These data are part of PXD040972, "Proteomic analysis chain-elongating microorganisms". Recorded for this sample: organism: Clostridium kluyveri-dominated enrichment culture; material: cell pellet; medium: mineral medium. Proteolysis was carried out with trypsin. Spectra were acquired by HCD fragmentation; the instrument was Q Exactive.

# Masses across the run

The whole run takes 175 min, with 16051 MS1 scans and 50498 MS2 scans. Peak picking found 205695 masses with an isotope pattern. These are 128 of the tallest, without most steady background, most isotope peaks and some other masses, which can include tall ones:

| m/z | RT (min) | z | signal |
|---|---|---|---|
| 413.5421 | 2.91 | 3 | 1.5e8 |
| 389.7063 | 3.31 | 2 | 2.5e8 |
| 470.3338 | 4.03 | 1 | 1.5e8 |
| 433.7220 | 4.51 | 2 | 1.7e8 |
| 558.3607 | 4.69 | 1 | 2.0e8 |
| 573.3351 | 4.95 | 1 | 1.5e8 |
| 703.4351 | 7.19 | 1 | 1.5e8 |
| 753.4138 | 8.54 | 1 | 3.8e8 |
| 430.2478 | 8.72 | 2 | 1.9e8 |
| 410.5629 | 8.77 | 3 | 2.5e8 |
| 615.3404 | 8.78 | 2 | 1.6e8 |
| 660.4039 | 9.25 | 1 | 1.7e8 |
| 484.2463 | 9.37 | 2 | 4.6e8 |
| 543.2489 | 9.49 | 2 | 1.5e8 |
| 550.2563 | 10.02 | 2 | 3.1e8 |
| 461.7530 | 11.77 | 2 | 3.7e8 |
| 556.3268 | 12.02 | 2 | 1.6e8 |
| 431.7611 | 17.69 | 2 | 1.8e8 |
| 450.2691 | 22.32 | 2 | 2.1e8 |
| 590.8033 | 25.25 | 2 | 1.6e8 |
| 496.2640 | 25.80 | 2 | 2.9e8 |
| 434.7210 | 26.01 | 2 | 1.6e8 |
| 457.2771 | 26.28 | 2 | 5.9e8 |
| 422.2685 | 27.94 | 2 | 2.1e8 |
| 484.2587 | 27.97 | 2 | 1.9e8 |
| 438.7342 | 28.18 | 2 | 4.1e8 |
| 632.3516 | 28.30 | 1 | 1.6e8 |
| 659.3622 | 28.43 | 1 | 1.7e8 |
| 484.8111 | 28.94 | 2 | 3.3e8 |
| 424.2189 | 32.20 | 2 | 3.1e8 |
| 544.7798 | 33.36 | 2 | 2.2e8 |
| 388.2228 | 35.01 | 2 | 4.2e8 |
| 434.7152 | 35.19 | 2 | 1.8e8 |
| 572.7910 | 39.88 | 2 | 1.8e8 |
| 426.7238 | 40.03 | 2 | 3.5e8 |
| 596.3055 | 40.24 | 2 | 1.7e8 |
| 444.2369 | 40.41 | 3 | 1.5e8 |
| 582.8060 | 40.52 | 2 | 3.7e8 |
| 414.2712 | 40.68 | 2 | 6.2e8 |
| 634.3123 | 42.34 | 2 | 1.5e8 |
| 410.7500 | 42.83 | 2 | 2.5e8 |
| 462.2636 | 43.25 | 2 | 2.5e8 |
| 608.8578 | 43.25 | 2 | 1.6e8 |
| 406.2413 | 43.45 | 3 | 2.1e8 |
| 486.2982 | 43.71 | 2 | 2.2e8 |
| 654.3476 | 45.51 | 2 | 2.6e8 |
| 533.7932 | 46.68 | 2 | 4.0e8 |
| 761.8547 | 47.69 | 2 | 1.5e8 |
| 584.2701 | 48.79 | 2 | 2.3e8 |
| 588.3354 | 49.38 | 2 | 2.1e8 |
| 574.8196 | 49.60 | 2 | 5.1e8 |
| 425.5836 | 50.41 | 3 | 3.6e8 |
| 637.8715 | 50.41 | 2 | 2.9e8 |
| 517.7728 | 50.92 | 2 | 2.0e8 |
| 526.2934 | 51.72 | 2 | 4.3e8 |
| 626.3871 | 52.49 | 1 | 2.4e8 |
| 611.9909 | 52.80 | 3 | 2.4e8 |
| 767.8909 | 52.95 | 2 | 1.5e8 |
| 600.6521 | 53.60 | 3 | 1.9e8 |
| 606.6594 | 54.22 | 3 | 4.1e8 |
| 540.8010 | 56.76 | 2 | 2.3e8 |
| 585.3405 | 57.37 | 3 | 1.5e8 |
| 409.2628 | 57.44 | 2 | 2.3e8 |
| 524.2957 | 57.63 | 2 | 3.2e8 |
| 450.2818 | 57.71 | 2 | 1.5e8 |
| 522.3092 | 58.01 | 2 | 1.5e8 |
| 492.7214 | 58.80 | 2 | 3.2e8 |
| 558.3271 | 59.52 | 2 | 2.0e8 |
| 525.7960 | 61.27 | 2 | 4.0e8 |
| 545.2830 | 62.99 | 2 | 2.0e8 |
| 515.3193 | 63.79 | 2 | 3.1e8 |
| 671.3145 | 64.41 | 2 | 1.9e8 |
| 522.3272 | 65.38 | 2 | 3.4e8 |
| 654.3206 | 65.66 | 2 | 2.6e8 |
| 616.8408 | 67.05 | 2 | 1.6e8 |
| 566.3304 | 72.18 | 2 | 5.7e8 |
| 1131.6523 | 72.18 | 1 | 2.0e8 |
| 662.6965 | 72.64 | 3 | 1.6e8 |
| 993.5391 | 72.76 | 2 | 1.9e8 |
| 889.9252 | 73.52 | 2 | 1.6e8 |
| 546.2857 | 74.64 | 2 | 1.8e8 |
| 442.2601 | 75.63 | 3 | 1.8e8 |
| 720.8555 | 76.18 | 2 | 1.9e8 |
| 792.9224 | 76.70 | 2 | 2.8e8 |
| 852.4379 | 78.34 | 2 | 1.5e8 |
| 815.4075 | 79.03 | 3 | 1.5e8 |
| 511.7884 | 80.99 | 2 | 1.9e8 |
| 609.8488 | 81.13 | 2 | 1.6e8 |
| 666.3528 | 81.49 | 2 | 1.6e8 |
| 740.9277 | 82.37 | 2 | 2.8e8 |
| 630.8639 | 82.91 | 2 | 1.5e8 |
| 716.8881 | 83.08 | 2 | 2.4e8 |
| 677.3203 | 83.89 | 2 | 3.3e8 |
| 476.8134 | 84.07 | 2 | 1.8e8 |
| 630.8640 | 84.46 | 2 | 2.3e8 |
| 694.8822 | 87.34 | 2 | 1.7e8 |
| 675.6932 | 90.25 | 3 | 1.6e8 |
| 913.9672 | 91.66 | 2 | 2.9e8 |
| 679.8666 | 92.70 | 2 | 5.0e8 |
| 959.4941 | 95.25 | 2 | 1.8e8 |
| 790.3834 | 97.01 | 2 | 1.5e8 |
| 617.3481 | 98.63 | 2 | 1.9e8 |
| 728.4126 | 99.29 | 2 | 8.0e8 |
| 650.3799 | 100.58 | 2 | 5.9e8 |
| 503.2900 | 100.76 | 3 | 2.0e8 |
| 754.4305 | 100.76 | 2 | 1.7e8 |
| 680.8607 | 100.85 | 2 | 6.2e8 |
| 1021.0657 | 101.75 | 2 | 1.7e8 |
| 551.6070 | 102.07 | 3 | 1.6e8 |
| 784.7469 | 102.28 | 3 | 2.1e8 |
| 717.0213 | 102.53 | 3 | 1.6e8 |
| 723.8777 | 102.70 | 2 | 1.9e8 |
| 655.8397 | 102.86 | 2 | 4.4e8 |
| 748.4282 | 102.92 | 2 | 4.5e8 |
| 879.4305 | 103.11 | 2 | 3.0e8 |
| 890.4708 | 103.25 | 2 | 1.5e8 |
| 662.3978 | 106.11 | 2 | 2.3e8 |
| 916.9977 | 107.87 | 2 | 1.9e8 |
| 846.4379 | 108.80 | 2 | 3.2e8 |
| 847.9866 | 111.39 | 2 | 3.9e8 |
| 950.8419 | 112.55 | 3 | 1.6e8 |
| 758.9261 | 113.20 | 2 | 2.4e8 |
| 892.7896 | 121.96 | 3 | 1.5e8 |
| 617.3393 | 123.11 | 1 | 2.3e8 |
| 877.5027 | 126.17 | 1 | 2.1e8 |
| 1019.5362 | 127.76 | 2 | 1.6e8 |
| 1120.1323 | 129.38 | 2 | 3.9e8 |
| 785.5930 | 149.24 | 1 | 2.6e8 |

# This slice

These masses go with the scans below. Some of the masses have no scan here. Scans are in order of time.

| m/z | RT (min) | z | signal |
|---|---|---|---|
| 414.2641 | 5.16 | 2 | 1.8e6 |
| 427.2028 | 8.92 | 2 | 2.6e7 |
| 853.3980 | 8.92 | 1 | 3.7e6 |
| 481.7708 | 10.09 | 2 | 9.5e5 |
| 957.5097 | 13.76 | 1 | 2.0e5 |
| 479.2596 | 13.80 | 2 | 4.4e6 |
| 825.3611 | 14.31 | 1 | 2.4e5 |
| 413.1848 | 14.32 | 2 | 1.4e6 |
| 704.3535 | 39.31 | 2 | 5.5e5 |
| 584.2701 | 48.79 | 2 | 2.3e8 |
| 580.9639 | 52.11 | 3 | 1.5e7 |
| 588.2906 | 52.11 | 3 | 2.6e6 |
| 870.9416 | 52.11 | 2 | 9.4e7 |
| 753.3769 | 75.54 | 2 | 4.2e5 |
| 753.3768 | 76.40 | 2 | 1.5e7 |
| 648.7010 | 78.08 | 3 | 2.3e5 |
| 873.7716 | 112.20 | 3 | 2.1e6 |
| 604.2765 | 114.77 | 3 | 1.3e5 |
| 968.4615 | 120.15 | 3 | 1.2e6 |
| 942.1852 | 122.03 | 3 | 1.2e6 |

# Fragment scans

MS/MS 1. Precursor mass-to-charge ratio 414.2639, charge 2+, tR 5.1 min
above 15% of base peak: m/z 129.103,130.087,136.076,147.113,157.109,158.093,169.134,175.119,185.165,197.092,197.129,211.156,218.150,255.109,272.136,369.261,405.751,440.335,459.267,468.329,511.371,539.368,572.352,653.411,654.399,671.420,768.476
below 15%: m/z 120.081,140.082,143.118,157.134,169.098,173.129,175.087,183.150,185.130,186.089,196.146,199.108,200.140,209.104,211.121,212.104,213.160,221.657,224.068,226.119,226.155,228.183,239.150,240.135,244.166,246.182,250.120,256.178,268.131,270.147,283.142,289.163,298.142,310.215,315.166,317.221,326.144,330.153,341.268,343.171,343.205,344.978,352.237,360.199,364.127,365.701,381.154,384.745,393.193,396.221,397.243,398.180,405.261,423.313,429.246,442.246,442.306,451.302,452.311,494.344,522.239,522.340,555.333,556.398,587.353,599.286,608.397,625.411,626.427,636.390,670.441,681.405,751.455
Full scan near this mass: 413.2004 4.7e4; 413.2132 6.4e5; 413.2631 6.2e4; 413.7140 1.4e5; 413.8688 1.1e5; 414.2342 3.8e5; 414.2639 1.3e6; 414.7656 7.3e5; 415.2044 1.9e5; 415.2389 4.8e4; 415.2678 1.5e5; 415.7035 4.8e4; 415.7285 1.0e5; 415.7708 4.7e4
Peak identities: 175.119 y1, 289.163 y2, 360.199 y3, 459.267 y4, 572.352 y5, 671.420 y6, 256.178 b2, 369.261 b3, 468.329 b4, 539.368 b5, 653.411 b6, 157.109 y1-H2O, 158.093 y1-NH3, 272.136 y2-NH3, 343.171 y3-NH3, 442.246 y4-NH3, 654.399 y6-NH3, 239.150 b2-NH3, 352.237 b3-NH3, 451.302 b4-NH3, 226.155 b4-NH3++, 522.340 b5-NH3, 636.390 b6-NH3, 228.183 a2, 341.268 a3, 440.335 a4, 511.371 a5, 625.411 a6, 405.261 prec-H2O++, 405.751 prec-NH3++, 185.165 internal VL-CO, 186.089 internal AN, 213.160 internal VL
Top candidate: RVLVANR
Certainty: 98%
Alternative assignments: none in contention

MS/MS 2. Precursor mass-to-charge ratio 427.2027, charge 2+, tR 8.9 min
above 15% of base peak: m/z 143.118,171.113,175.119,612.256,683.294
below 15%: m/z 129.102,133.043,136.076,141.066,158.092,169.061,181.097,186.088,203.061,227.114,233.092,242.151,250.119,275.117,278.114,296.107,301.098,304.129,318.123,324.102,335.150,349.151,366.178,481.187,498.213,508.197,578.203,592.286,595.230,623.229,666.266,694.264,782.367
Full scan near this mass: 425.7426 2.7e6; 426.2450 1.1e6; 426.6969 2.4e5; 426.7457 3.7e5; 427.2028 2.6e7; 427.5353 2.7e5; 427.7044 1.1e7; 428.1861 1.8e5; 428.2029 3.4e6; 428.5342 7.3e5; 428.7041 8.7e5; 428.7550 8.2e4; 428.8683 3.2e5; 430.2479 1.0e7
Peak identities: 175.119 y1, 335.150 y2, 498.213 y3, 612.256 y4, 683.294 y5, 782.367 y6, 171.113 b2, 242.151 b3, 158.092 y1-NH3, 318.123 y2-NH3, 481.187 y3-NH3, 595.230 y4-NH3, 666.266 y5-NH3, 143.118 a2, 186.088 internal AN, 250.119 internal NY-CO, 278.114 internal NY, 296.107 internal YC[Carbamidomethyl]-CO, 324.102 internal YC[Carbamidomethyl], 349.151 internal ANY, 133.043 Imm-C(cam), 136.076 Imm-Y
Top candidate: AVANYC[Carbamidomethyl]R
Certainty: 99%
Alternative assignments: none in contention

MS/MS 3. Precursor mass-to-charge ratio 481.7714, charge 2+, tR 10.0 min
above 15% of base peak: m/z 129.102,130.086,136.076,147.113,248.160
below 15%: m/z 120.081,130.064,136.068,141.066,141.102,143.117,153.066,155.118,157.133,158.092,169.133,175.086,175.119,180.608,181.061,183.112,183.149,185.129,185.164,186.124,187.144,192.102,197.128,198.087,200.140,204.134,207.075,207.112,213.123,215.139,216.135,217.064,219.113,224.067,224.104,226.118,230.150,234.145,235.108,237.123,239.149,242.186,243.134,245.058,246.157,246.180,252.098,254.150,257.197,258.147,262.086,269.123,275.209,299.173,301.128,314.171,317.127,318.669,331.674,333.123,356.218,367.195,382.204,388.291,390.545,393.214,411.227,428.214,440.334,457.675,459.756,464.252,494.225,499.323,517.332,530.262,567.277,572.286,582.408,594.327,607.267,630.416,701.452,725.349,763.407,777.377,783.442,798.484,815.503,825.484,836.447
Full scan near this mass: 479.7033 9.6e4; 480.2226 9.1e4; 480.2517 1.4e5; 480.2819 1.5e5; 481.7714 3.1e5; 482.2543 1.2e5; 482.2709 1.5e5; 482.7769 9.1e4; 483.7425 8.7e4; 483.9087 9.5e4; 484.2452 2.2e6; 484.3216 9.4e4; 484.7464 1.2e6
Peak identities: 147.113 y1, 275.209 y2, 388.291 y3, 517.332 y4, 630.416 y5, 701.452 y6, 815.503 y7, 262.086 b2, 333.123 b3, 129.102 y1-H2O, 130.086 y1-NH3, 257.197 y2-H2O, 499.323 y4-H2O, 798.484 y7-NH3, 198.087 b2-CH4SO, 245.058 b2-NH3, 269.123 b3-CH4SO, 299.173 internal NAL, 314.171 internal ALE, 356.218 internal LEI, 428.214 internal NALE
Top candidate: M[Oxidation]NALEIKK
Certainty: 99%
Alternative assignments: none in contention

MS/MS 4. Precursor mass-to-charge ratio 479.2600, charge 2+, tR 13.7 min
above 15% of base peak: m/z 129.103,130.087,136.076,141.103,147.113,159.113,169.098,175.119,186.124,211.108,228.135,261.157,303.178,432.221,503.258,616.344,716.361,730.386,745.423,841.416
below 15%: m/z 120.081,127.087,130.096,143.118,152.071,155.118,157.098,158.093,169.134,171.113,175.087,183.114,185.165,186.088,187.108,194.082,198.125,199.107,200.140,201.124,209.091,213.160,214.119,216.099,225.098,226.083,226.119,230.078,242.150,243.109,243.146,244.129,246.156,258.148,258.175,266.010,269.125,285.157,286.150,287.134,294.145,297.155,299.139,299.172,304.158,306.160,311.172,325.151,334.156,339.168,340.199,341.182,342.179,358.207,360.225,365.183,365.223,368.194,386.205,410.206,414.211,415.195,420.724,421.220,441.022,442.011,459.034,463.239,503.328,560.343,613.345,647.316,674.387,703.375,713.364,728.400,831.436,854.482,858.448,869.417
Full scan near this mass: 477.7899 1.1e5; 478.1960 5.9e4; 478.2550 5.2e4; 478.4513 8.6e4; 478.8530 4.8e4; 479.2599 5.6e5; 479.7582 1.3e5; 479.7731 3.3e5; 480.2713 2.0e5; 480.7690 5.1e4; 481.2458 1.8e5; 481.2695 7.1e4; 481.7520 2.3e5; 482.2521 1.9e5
Peak identities: 175.119 y1, 246.156 y2, 303.178 y3, 432.221 y4, 503.258 y5, 616.344 y6, 730.386 y7, 858.448 y8, 228.135 b2, 342.179 b3, 158.093 y1-NH3, 286.150 y3-NH3, 414.211 y4-H2O, 415.195 y4-NH3, 713.364 y7-NH3, 841.416 y8-NH3, 420.724 y8-H2O++, 211.108 b2-NH3, 325.151 b3-NH3, 200.140 a2, 299.172 internal NLA
Top candidate: VQNLAEGAR
Certainty: 99%
Alternative assignments: none in contention

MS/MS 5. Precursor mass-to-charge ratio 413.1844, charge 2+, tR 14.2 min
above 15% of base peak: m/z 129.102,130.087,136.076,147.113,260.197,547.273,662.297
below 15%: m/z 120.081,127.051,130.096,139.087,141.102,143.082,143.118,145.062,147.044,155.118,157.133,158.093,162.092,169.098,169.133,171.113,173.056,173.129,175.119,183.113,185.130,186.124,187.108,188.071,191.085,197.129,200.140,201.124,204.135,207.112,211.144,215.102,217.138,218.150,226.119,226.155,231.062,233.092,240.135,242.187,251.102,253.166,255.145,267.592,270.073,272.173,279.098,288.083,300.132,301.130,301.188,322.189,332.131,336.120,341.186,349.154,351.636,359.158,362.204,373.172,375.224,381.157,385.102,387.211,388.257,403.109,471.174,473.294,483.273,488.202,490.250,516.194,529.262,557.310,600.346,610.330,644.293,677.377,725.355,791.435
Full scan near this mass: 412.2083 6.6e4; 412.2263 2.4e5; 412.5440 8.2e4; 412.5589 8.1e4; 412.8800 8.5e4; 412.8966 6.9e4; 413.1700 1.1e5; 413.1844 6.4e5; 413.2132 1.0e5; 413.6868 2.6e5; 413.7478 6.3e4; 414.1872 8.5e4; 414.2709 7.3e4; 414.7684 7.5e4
Peak identities: 147.113 y1, 260.197 y2, 375.224 y3, 490.250 y4, 547.273 y5, 662.297 y6, 279.098 b2, 336.120 b3, 129.102 y1-H2O, 130.087 y1-NH3, 242.187 y2-H2O, 529.262 y5-H2O, 644.293 y6-H2O, 251.102 a2, 145.062 internal DG-CO, 173.056 internal DG, 231.062 internal DD, 288.083 internal DGD, 403.109 internal DGDD, 136.076 Imm-Y
Top candidate: YDGDDLK
Certainty: 99%
Alternative assignments: none in contention

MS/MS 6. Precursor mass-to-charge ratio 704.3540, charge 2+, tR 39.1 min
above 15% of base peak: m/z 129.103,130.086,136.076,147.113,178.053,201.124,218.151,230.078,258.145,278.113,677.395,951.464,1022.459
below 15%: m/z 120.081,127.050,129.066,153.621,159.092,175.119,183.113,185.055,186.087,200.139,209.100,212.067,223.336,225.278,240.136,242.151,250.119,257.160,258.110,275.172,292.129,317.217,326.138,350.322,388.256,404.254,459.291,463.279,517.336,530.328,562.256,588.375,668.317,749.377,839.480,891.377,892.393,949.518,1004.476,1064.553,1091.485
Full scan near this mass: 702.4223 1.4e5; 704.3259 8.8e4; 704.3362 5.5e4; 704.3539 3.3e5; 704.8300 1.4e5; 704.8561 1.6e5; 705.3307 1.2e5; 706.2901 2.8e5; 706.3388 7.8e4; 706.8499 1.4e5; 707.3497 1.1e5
Peak identities: 147.113 y1, 218.151 y2, 317.217 y3, 404.254 y4, 517.336 y5, 588.375 y6, 839.480 y8, 129.066 b2, 292.129 b3, 891.377 b8, 1004.476 b9, 1091.485 b10, 129.103 y1-H2O, 130.086 y1-NH3, 200.139 y2-H2O, 201.124 y2-NH3, 240.136 internal SVA-H2O, 250.119 internal YN-CO, 258.145 internal SVA, 278.113 internal YN, 136.076 Imm-Y
Top candidate: GAYNYNHALSVAK
Certainty: 99%
Alternative assignments: none in contention

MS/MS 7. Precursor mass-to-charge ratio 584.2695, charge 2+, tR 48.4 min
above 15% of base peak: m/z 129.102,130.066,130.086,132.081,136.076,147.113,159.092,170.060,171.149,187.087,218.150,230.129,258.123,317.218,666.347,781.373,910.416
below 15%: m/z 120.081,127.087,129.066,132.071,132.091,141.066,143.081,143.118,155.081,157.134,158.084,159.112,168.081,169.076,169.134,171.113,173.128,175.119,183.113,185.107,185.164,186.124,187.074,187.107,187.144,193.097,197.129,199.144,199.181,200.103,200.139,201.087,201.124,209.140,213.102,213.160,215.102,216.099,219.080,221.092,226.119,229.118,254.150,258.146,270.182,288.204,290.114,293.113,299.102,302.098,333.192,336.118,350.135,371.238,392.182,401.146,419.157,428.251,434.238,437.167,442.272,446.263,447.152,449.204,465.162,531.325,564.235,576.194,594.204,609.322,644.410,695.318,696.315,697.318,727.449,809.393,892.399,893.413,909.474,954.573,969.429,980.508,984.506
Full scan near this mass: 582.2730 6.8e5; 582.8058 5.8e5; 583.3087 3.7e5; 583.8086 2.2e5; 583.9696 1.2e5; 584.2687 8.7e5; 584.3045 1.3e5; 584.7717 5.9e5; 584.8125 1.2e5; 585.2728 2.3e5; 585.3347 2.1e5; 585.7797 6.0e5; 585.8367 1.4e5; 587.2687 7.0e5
Peak identities: 147.113 y1, 218.150 y2, 317.218 y3, 446.263 y4, 609.322 y5, 666.347 y6, 781.373 y7, 910.416 y8, 258.123 b2, 129.102 y1-H2O, 130.086 y1-NH3, 200.139 y2-H2O, 201.124 y2-NH3, 428.251 y4-H2O, 892.399 y8-H2O, 230.129 a2, 302.098 internal EDG, 336.118 internal DGY, 350.135 internal GYE, 392.182 internal YEV, 449.204 internal GYEV, 465.162 internal EDGY, 136.076 Imm-Y, 159.092 Imm-W
Top candidate: AWEDGYEVAK
Certainty: 99%
Alternative assignments: none in contention

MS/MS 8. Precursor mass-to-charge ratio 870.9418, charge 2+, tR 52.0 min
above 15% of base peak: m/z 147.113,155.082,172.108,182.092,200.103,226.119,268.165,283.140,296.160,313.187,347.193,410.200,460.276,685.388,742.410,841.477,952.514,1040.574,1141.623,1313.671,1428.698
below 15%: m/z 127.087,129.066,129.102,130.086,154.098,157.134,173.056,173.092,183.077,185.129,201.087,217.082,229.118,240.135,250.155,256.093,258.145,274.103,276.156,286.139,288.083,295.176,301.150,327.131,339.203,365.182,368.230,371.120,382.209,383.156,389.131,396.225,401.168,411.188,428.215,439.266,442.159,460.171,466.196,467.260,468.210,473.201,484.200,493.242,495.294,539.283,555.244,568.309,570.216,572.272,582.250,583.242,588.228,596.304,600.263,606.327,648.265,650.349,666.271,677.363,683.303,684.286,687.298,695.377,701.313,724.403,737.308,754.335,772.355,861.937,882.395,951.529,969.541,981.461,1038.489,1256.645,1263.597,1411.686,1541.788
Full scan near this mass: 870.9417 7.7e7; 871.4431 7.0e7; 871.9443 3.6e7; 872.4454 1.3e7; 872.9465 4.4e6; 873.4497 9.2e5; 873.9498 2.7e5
Peak identities: 147.113 y1, 276.156 y2, 347.193 y3, 460.276 y4, 685.388 y6, 742.410 y7, 841.477 y8, 969.541 y9, 1040.574 y10, 1141.623 y11, 1256.645 y12, 1313.671 y13, 1428.698 y14, 1541.788 y15, 200.103 b2, 313.187 b3, 428.215 b4, 600.263 b6, 701.313 b7, 772.355 b8, 129.102 y1-H2O, 130.086 y1-NH3, 258.145 y2-H2O, 724.403 y7-H2O, 951.529 y9-H2O, 952.514 y9-NH3, 182.092 b2-H2O, 183.077 b2-NH3, 295.176 b3-H2O, 296.160 b3-NH3, 410.200 b4-H2O, 411.188 b4-NH3, 468.210 b5-NH3, 582.250 b6-H2O, 583.242 b6-NH3, 683.303 b7-H2O, 684.286 b7-NH3, 754.335 b8-H2O, 882.395 b9-H2O, 981.461 b10-H2O, 1038.489 b11-H2O, 1263.597 b13-H2O, 172.108 a2, 572.272 a6, 861.937 prec-H2O++, 127.087 internal GP-CO, 155.082 internal GP, 157.134 internal AI-CO, 173.056 internal DG, 173.092 internal TA, 185.129 internal AI, 201.087 internal AE, 217.082 internal DT, 226.119 internal PQ, 229.118 internal ID, 256.093 internal GDT-H2O, 274.103 internal GDT, 283.140 internal GPQ, 286.139 internal IDG, 288.083 internal DGD, 301.150 internal TAQ, 339.203 internal PQI, 382.209 internal QVGP, 389.131 internal DGDT, 396.225 internal GPQI, 401.168 internal IDGD, 539.283 internal PQIAE
Top candidate: QAIDGDTAQVGPQIAEK
Certainty: 99%
Alternative assignments: none in contention

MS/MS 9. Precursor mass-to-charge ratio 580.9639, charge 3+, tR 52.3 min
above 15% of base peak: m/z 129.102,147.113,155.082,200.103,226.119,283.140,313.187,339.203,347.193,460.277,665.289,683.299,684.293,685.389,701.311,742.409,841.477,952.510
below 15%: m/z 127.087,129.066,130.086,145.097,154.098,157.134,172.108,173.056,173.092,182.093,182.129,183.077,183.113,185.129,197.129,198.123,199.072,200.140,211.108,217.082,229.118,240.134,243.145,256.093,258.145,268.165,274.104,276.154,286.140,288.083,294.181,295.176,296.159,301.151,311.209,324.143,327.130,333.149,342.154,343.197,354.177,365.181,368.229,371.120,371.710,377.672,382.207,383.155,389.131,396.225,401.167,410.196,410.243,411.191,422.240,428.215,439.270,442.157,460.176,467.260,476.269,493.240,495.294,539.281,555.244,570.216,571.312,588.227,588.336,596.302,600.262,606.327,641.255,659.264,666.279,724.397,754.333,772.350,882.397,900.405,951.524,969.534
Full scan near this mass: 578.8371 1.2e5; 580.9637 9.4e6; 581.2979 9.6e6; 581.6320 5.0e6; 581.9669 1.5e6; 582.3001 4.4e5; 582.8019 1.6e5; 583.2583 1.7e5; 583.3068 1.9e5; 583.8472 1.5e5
Same neutral mass as scan 8, at another charge and at about the same time. The peaks in common include that scan's y1, y2, y3, y4, y6, y7, y8 and y9.
Peak identities: 147.113 y1, 276.154 y2, 347.193 y3, 460.277 y4, 588.336 y5, 685.389 y6, 343.197 y6++, 742.409 y7, 371.710 y7++, 841.477 y8, 969.534 y9, 571.312 y11++, 200.103 b2, 313.187 b3, 428.215 b4, 600.262 b6, 701.311 b7, 772.350 b8, 900.405 b9, 129.102 y1-H2O, 130.086 y1-NH3, 258.145 y2-H2O, 724.397 y7-H2O, 951.524 y9-H2O, 952.510 y9-NH3, 476.269 y9-H2O++, 182.093 b2-H2O, 183.077 b2-NH3, 295.176 b3-H2O, 296.159 b3-NH3, 411.191 b4-NH3, 683.299 b7-H2O, 754.333 b8-H2O, 882.397 b9-H2O, 172.108 a2, 127.087 internal GP-CO, 145.097 internal TA-CO, 155.082 internal GP, 157.134 internal AI-CO, 173.056 internal DG, 173.092 internal TA, 185.129 internal AI, 198.123 internal PQ-CO, 199.072 internal DT-H2O, 217.082 internal DT, 226.119 internal PQ, 229.118 internal ID, 256.093 internal GDT-H2O, 274.104 internal GDT, 283.140 internal GPQ, 286.140 internal IDG, 288.083 internal DGD, 301.151 internal TAQ, 339.203 internal PQI, 382.207 internal QVGP, 389.131 internal DGDT, 396.225 internal GPQI, 401.167 internal IDGD, 410.243 internal PQIA, 539.281 internal PQIAE
Top candidate: QAIDGDTAQVGPQIAEK
Certainty: 99%
Alternative assignments: none in contention

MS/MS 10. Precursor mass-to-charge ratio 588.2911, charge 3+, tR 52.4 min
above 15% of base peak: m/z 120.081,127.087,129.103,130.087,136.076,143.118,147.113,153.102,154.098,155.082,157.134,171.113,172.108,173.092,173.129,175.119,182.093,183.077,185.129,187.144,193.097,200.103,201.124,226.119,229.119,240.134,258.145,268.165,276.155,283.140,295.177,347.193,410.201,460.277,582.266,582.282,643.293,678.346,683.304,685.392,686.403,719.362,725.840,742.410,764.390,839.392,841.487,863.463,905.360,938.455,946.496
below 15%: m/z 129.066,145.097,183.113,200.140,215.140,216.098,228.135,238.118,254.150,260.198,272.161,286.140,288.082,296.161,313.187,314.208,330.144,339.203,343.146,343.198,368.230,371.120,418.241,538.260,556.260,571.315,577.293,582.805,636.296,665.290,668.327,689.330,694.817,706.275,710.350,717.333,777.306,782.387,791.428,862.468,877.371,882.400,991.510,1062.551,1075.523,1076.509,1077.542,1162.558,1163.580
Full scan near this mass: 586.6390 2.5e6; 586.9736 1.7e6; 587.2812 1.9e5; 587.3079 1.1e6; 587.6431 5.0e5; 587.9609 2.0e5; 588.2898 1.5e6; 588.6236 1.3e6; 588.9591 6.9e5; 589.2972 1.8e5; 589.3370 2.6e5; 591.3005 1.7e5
Peak identities: -
Top candidate: no peptide assigned

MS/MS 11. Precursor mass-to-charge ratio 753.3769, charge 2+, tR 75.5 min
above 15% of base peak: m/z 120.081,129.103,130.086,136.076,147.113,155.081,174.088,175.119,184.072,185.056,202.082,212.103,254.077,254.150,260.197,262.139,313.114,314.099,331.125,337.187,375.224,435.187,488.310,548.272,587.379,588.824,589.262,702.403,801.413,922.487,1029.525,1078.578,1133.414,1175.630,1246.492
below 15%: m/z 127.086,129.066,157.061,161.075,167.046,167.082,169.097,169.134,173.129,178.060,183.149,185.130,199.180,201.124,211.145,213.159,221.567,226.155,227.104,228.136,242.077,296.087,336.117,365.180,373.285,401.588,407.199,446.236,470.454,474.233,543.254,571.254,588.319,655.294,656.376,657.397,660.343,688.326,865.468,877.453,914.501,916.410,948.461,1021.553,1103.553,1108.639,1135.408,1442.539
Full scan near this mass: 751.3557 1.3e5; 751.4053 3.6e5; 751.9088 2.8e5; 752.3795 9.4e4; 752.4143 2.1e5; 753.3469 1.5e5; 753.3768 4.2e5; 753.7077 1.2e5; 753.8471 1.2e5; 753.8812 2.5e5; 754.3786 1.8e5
Peak identities: 147.113 y1, 262.139 y2, 375.224 y3, 488.310 y4, 587.379 y5, 702.403 y6, 865.468 y7, 922.487 y8, 1021.553 y9, 1078.578 y10, 1175.630 y11, 588.319 y11++, 202.082 b2, 331.125 b3, 129.103 y1-H2O, 130.086 y1-NH3, 184.072 b2-H2O, 185.056 b2-NH3, 313.114 b3-H2O, 314.099 b3-NH3, 174.088 a2, 127.086 internal PG-CO, 155.081 internal PG, 213.159 internal VL, 227.104 internal EP, 254.150 internal PGV, 336.117 internal GYD, 435.187 internal VGYD, 474.233 internal PGVGY, 589.262 internal PGVGYD, 136.076 Imm-Y, 588.824 y11++ iso1
Top candidate: NSEPGVGYDVLLDK
Certainty: 75%
Alternative assignments: none in contention

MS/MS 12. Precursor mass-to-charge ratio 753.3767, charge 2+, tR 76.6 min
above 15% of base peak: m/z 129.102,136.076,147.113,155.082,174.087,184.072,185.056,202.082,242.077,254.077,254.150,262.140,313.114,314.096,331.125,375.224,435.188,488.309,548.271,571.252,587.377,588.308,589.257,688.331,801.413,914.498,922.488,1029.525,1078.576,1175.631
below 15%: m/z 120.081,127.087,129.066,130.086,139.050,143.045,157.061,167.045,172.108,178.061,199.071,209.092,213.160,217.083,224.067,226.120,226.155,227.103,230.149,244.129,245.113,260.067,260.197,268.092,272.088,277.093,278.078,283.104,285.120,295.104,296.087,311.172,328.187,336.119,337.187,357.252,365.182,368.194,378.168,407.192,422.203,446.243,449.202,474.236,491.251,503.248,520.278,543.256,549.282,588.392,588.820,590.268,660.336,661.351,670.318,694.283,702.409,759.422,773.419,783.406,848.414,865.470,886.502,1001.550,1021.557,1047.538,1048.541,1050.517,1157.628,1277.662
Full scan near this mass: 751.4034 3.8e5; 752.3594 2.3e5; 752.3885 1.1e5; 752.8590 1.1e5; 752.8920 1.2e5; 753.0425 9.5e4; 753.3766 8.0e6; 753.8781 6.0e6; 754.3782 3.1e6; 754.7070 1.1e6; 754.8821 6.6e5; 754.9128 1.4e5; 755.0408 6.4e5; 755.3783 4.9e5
Peak identities: 147.113 y1, 262.140 y2, 375.224 y3, 488.309 y4, 587.377 y5, 702.409 y6, 865.470 y7, 922.488 y8, 1021.557 y9, 1078.576 y10, 1175.631 y11, 202.082 b2, 331.125 b3, 129.102 y1-H2O, 130.086 y1-NH3, 244.129 y2-H2O, 245.113 y2-NH3, 1157.628 y11-H2O, 184.072 b2-H2O, 185.056 b2-NH3, 313.114 b3-H2O, 314.096 b3-NH3, 174.087 a2, 127.087 internal PG-CO, 155.082 internal PG, 199.071 internal SE-H2O, 209.092 internal EP-H2O, 213.160 internal VL, 217.083 internal SE, 227.103 internal EP, 254.150 internal PGV, 311.172 internal PGVG, 328.187 internal DVL, 336.119 internal GYD, 378.168 internal YDV, 435.188 internal VGYD, 474.236 internal PGVGY, 491.251 internal YDVL, 136.076 Imm-Y
Top candidate: NSEPGVGYDVLLDK
Certainty: 75%
Alternative assignments: none in contention

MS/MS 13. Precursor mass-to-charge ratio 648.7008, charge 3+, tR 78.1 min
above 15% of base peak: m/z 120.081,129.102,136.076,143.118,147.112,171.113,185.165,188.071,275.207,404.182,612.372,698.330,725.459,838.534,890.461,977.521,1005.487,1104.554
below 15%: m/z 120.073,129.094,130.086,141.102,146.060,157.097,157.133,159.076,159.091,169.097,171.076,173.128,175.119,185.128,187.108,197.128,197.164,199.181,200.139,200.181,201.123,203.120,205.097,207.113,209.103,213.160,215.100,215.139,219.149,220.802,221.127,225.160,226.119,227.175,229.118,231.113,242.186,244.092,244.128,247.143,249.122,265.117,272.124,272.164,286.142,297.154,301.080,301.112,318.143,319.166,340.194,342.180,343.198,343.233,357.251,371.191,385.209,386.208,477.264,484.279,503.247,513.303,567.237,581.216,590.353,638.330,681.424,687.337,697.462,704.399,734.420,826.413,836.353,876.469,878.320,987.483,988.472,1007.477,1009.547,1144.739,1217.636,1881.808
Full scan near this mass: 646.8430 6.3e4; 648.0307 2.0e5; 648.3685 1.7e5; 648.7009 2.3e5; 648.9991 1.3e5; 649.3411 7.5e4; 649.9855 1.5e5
Peak identities: 147.112 y1, 275.207 y2, 477.264 y4, 590.353 y5, 704.399 y6, 890.461 y8, 1005.487 y9, 503.247 y9++, 1104.554 y10, 1217.636 y11, 242.186 b2, 513.303 b5, 612.372 b6, 725.459 b7, 838.534 b8, 129.102 y1-H2O, 130.086 y1-NH3, 187.108 y3-NH3++, 987.483 y9-H2O, 988.472 y9-NH3, 225.160 b2-NH3, 141.102 b3-H2O++, 697.462 a7, 272.124 internal GVD, 301.112 internal GEN, 371.191 internal GVDV, 385.209 internal IGVD
Top candidate: KIGVDVILVDGENISDKK with an M+2 precursor
Certainty: 99%
Alternative assignments: none in contention

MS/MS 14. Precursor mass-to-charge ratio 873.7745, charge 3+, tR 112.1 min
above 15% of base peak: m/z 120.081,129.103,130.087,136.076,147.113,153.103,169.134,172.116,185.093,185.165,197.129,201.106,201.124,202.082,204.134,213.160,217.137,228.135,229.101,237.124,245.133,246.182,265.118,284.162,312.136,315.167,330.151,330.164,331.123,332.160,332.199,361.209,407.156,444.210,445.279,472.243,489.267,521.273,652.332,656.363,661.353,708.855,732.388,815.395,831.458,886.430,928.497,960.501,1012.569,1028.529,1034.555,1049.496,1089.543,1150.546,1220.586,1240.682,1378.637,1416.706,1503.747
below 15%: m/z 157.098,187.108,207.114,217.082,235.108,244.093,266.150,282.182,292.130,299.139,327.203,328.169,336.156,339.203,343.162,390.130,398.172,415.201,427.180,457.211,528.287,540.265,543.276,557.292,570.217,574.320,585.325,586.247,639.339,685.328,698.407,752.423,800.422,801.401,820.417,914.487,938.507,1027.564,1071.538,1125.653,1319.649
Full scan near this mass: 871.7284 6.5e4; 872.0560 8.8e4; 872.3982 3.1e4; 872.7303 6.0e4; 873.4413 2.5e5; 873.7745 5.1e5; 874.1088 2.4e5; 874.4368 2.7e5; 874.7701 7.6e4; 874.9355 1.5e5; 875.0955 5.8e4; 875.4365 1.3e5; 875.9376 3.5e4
Peak identities: 147.113 y1, 246.182 y2, 361.209 y3, 489.267 y4, 652.332 y5, 815.395 y6, 886.430 y7, 1049.496 y8, 1150.546 y9, 1378.637 y11, 213.160 b2, 327.203 b3, 543.276 b5, 656.363 b6, 1012.569 b9, 1125.653 b10, 1240.682 b11, 129.103 y1-H2O, 130.087 y1-NH3, 472.243 y4-NH3, 639.339 b6-NH3, 752.423 b7-NH3, 185.165 a2, 312.136 internal PMT-H2O, 315.167 internal LNS, 330.151 internal PMT, 330.164 internal SEL, 331.123 internal NSE, 336.156 internal TYA, 343.162 internal QDV, 398.172 internal YAY, 407.156 internal YQD, 444.210 internal LNSE, 457.211 internal IDPM, 570.217 internal YYQD, 136.076 Imm-Y
Top candidate: VLNSELIKDIDPMTYAYYQDVK with an M+1 precursor
Certainty: 99%
Alternative assignments: none in contention

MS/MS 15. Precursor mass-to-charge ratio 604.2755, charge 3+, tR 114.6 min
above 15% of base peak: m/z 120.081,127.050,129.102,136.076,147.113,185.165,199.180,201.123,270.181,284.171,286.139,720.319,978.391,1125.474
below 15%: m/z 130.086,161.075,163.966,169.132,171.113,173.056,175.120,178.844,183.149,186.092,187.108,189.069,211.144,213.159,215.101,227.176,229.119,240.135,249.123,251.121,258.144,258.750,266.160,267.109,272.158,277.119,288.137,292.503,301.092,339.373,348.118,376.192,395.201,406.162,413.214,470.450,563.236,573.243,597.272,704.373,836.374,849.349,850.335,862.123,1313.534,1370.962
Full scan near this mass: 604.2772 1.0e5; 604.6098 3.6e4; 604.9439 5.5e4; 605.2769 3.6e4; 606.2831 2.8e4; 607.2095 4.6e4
Peak identities: 147.113 y1, 284.171 y2, 413.214 y3, 573.243 y4, 720.319 y5, 849.349 y6, 978.391 y7, 1125.474 y8, 563.236 y8++, 1313.534 y10, 173.056 b2, 286.139 b3, 129.102 y1-H2O, 130.086 y1-NH3, 266.160 y2-H2O, 395.201 y3-H2O, 258.144 a3, 161.075 internal GM-CO, 185.165 internal LV-CO, 189.069 internal GM, 199.180 internal IL-CO, 201.123 internal DI-CO, 213.159 internal LV, 227.176 internal IL, 229.119 internal DI, 249.123 internal FE-CO, 267.109 internal EH, 270.181 internal LVG, 277.119 internal FE, 288.137 internal VGM, 406.162 internal FEE, 120.081 Imm-F
Top candidate: GDILVGMFEEFC[Carbamidomethyl]EHK
Certainty: 99%
Alternative assignments: none in contention

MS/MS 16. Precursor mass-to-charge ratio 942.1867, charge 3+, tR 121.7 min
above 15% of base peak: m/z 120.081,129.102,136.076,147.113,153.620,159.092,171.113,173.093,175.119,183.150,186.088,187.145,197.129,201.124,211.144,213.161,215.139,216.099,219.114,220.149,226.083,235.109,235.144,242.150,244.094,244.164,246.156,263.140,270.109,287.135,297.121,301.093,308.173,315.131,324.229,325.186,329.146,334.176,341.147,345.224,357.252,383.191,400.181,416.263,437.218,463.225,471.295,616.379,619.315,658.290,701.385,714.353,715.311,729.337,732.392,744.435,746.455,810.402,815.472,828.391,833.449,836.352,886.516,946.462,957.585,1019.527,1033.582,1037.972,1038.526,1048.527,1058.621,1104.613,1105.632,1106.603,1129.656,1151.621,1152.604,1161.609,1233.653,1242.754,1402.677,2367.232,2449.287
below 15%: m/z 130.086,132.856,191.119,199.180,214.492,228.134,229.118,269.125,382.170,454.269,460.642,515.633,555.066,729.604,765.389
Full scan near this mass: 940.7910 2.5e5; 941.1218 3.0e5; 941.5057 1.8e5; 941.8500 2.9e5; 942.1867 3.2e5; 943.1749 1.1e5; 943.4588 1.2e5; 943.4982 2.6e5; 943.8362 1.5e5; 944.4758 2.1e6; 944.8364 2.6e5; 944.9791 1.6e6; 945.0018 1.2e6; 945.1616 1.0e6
Peak identities: 147.113 y1, 357.252 y3, 471.295 y4, 957.585 y8, 1058.621 y9, 1129.656 y10, 1242.754 y11, 171.113 b2, 308.173 b3, 437.218 b4, 219.114 b4++, 715.311 b6, 828.391 b7, 463.225 b8++, 1038.526 b9, 1151.621 b10, 1233.653 b22++, 129.102 y1-H2O, 130.086 y1-NH3, 454.269 y4-NH3, 2449.287 b22-NH3, 324.229 internal IPL, 325.186 internal LNP, 329.146 internal VDN, 136.076 Imm-Y
Top candidate: VAHEYDIPLIVDNTLATPYLLNPIK with an M+2 precursor
Certainty: 98%
Alternative assignments: none in contention

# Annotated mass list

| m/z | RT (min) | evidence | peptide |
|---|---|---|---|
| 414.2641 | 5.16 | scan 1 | RVLVANR |
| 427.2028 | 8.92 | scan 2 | AVANYC[Carbamidomethyl]R |
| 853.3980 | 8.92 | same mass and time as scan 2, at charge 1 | AVANYC[Carbamidomethyl]R |
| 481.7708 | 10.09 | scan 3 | M[Oxidation]NALEIKK |
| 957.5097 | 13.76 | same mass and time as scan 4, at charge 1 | VQNLAEGAR |
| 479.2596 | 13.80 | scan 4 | VQNLAEGAR |
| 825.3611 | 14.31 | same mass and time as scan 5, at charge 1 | YDGDDLK |
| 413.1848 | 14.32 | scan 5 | YDGDDLK |
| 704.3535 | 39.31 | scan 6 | GAYNYNHALSVAK |
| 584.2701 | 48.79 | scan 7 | AWEDGYEVAK |
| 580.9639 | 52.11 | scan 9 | QAIDGDTAQVGPQIAEK |
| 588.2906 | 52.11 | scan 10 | unknown |
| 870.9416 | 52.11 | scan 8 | QAIDGDTAQVGPQIAEK |
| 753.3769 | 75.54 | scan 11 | NSEPGVGYDVLLDK (uncertain) |
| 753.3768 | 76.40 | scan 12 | NSEPGVGYDVLLDK (uncertain) |
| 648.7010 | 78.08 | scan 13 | KIGVDVILVDGENISDKK with an M+2 precursor |
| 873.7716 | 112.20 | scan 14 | VLNSELIKDIDPMTYAYYQDVK with an M+1 precursor |
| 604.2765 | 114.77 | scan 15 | GDILVGMFEEFC[Carbamidomethyl]EHK |
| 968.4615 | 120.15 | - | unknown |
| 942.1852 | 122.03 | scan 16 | VAHEYDIPLIVDNTLATPYLLNPIK with an M+2 precursor |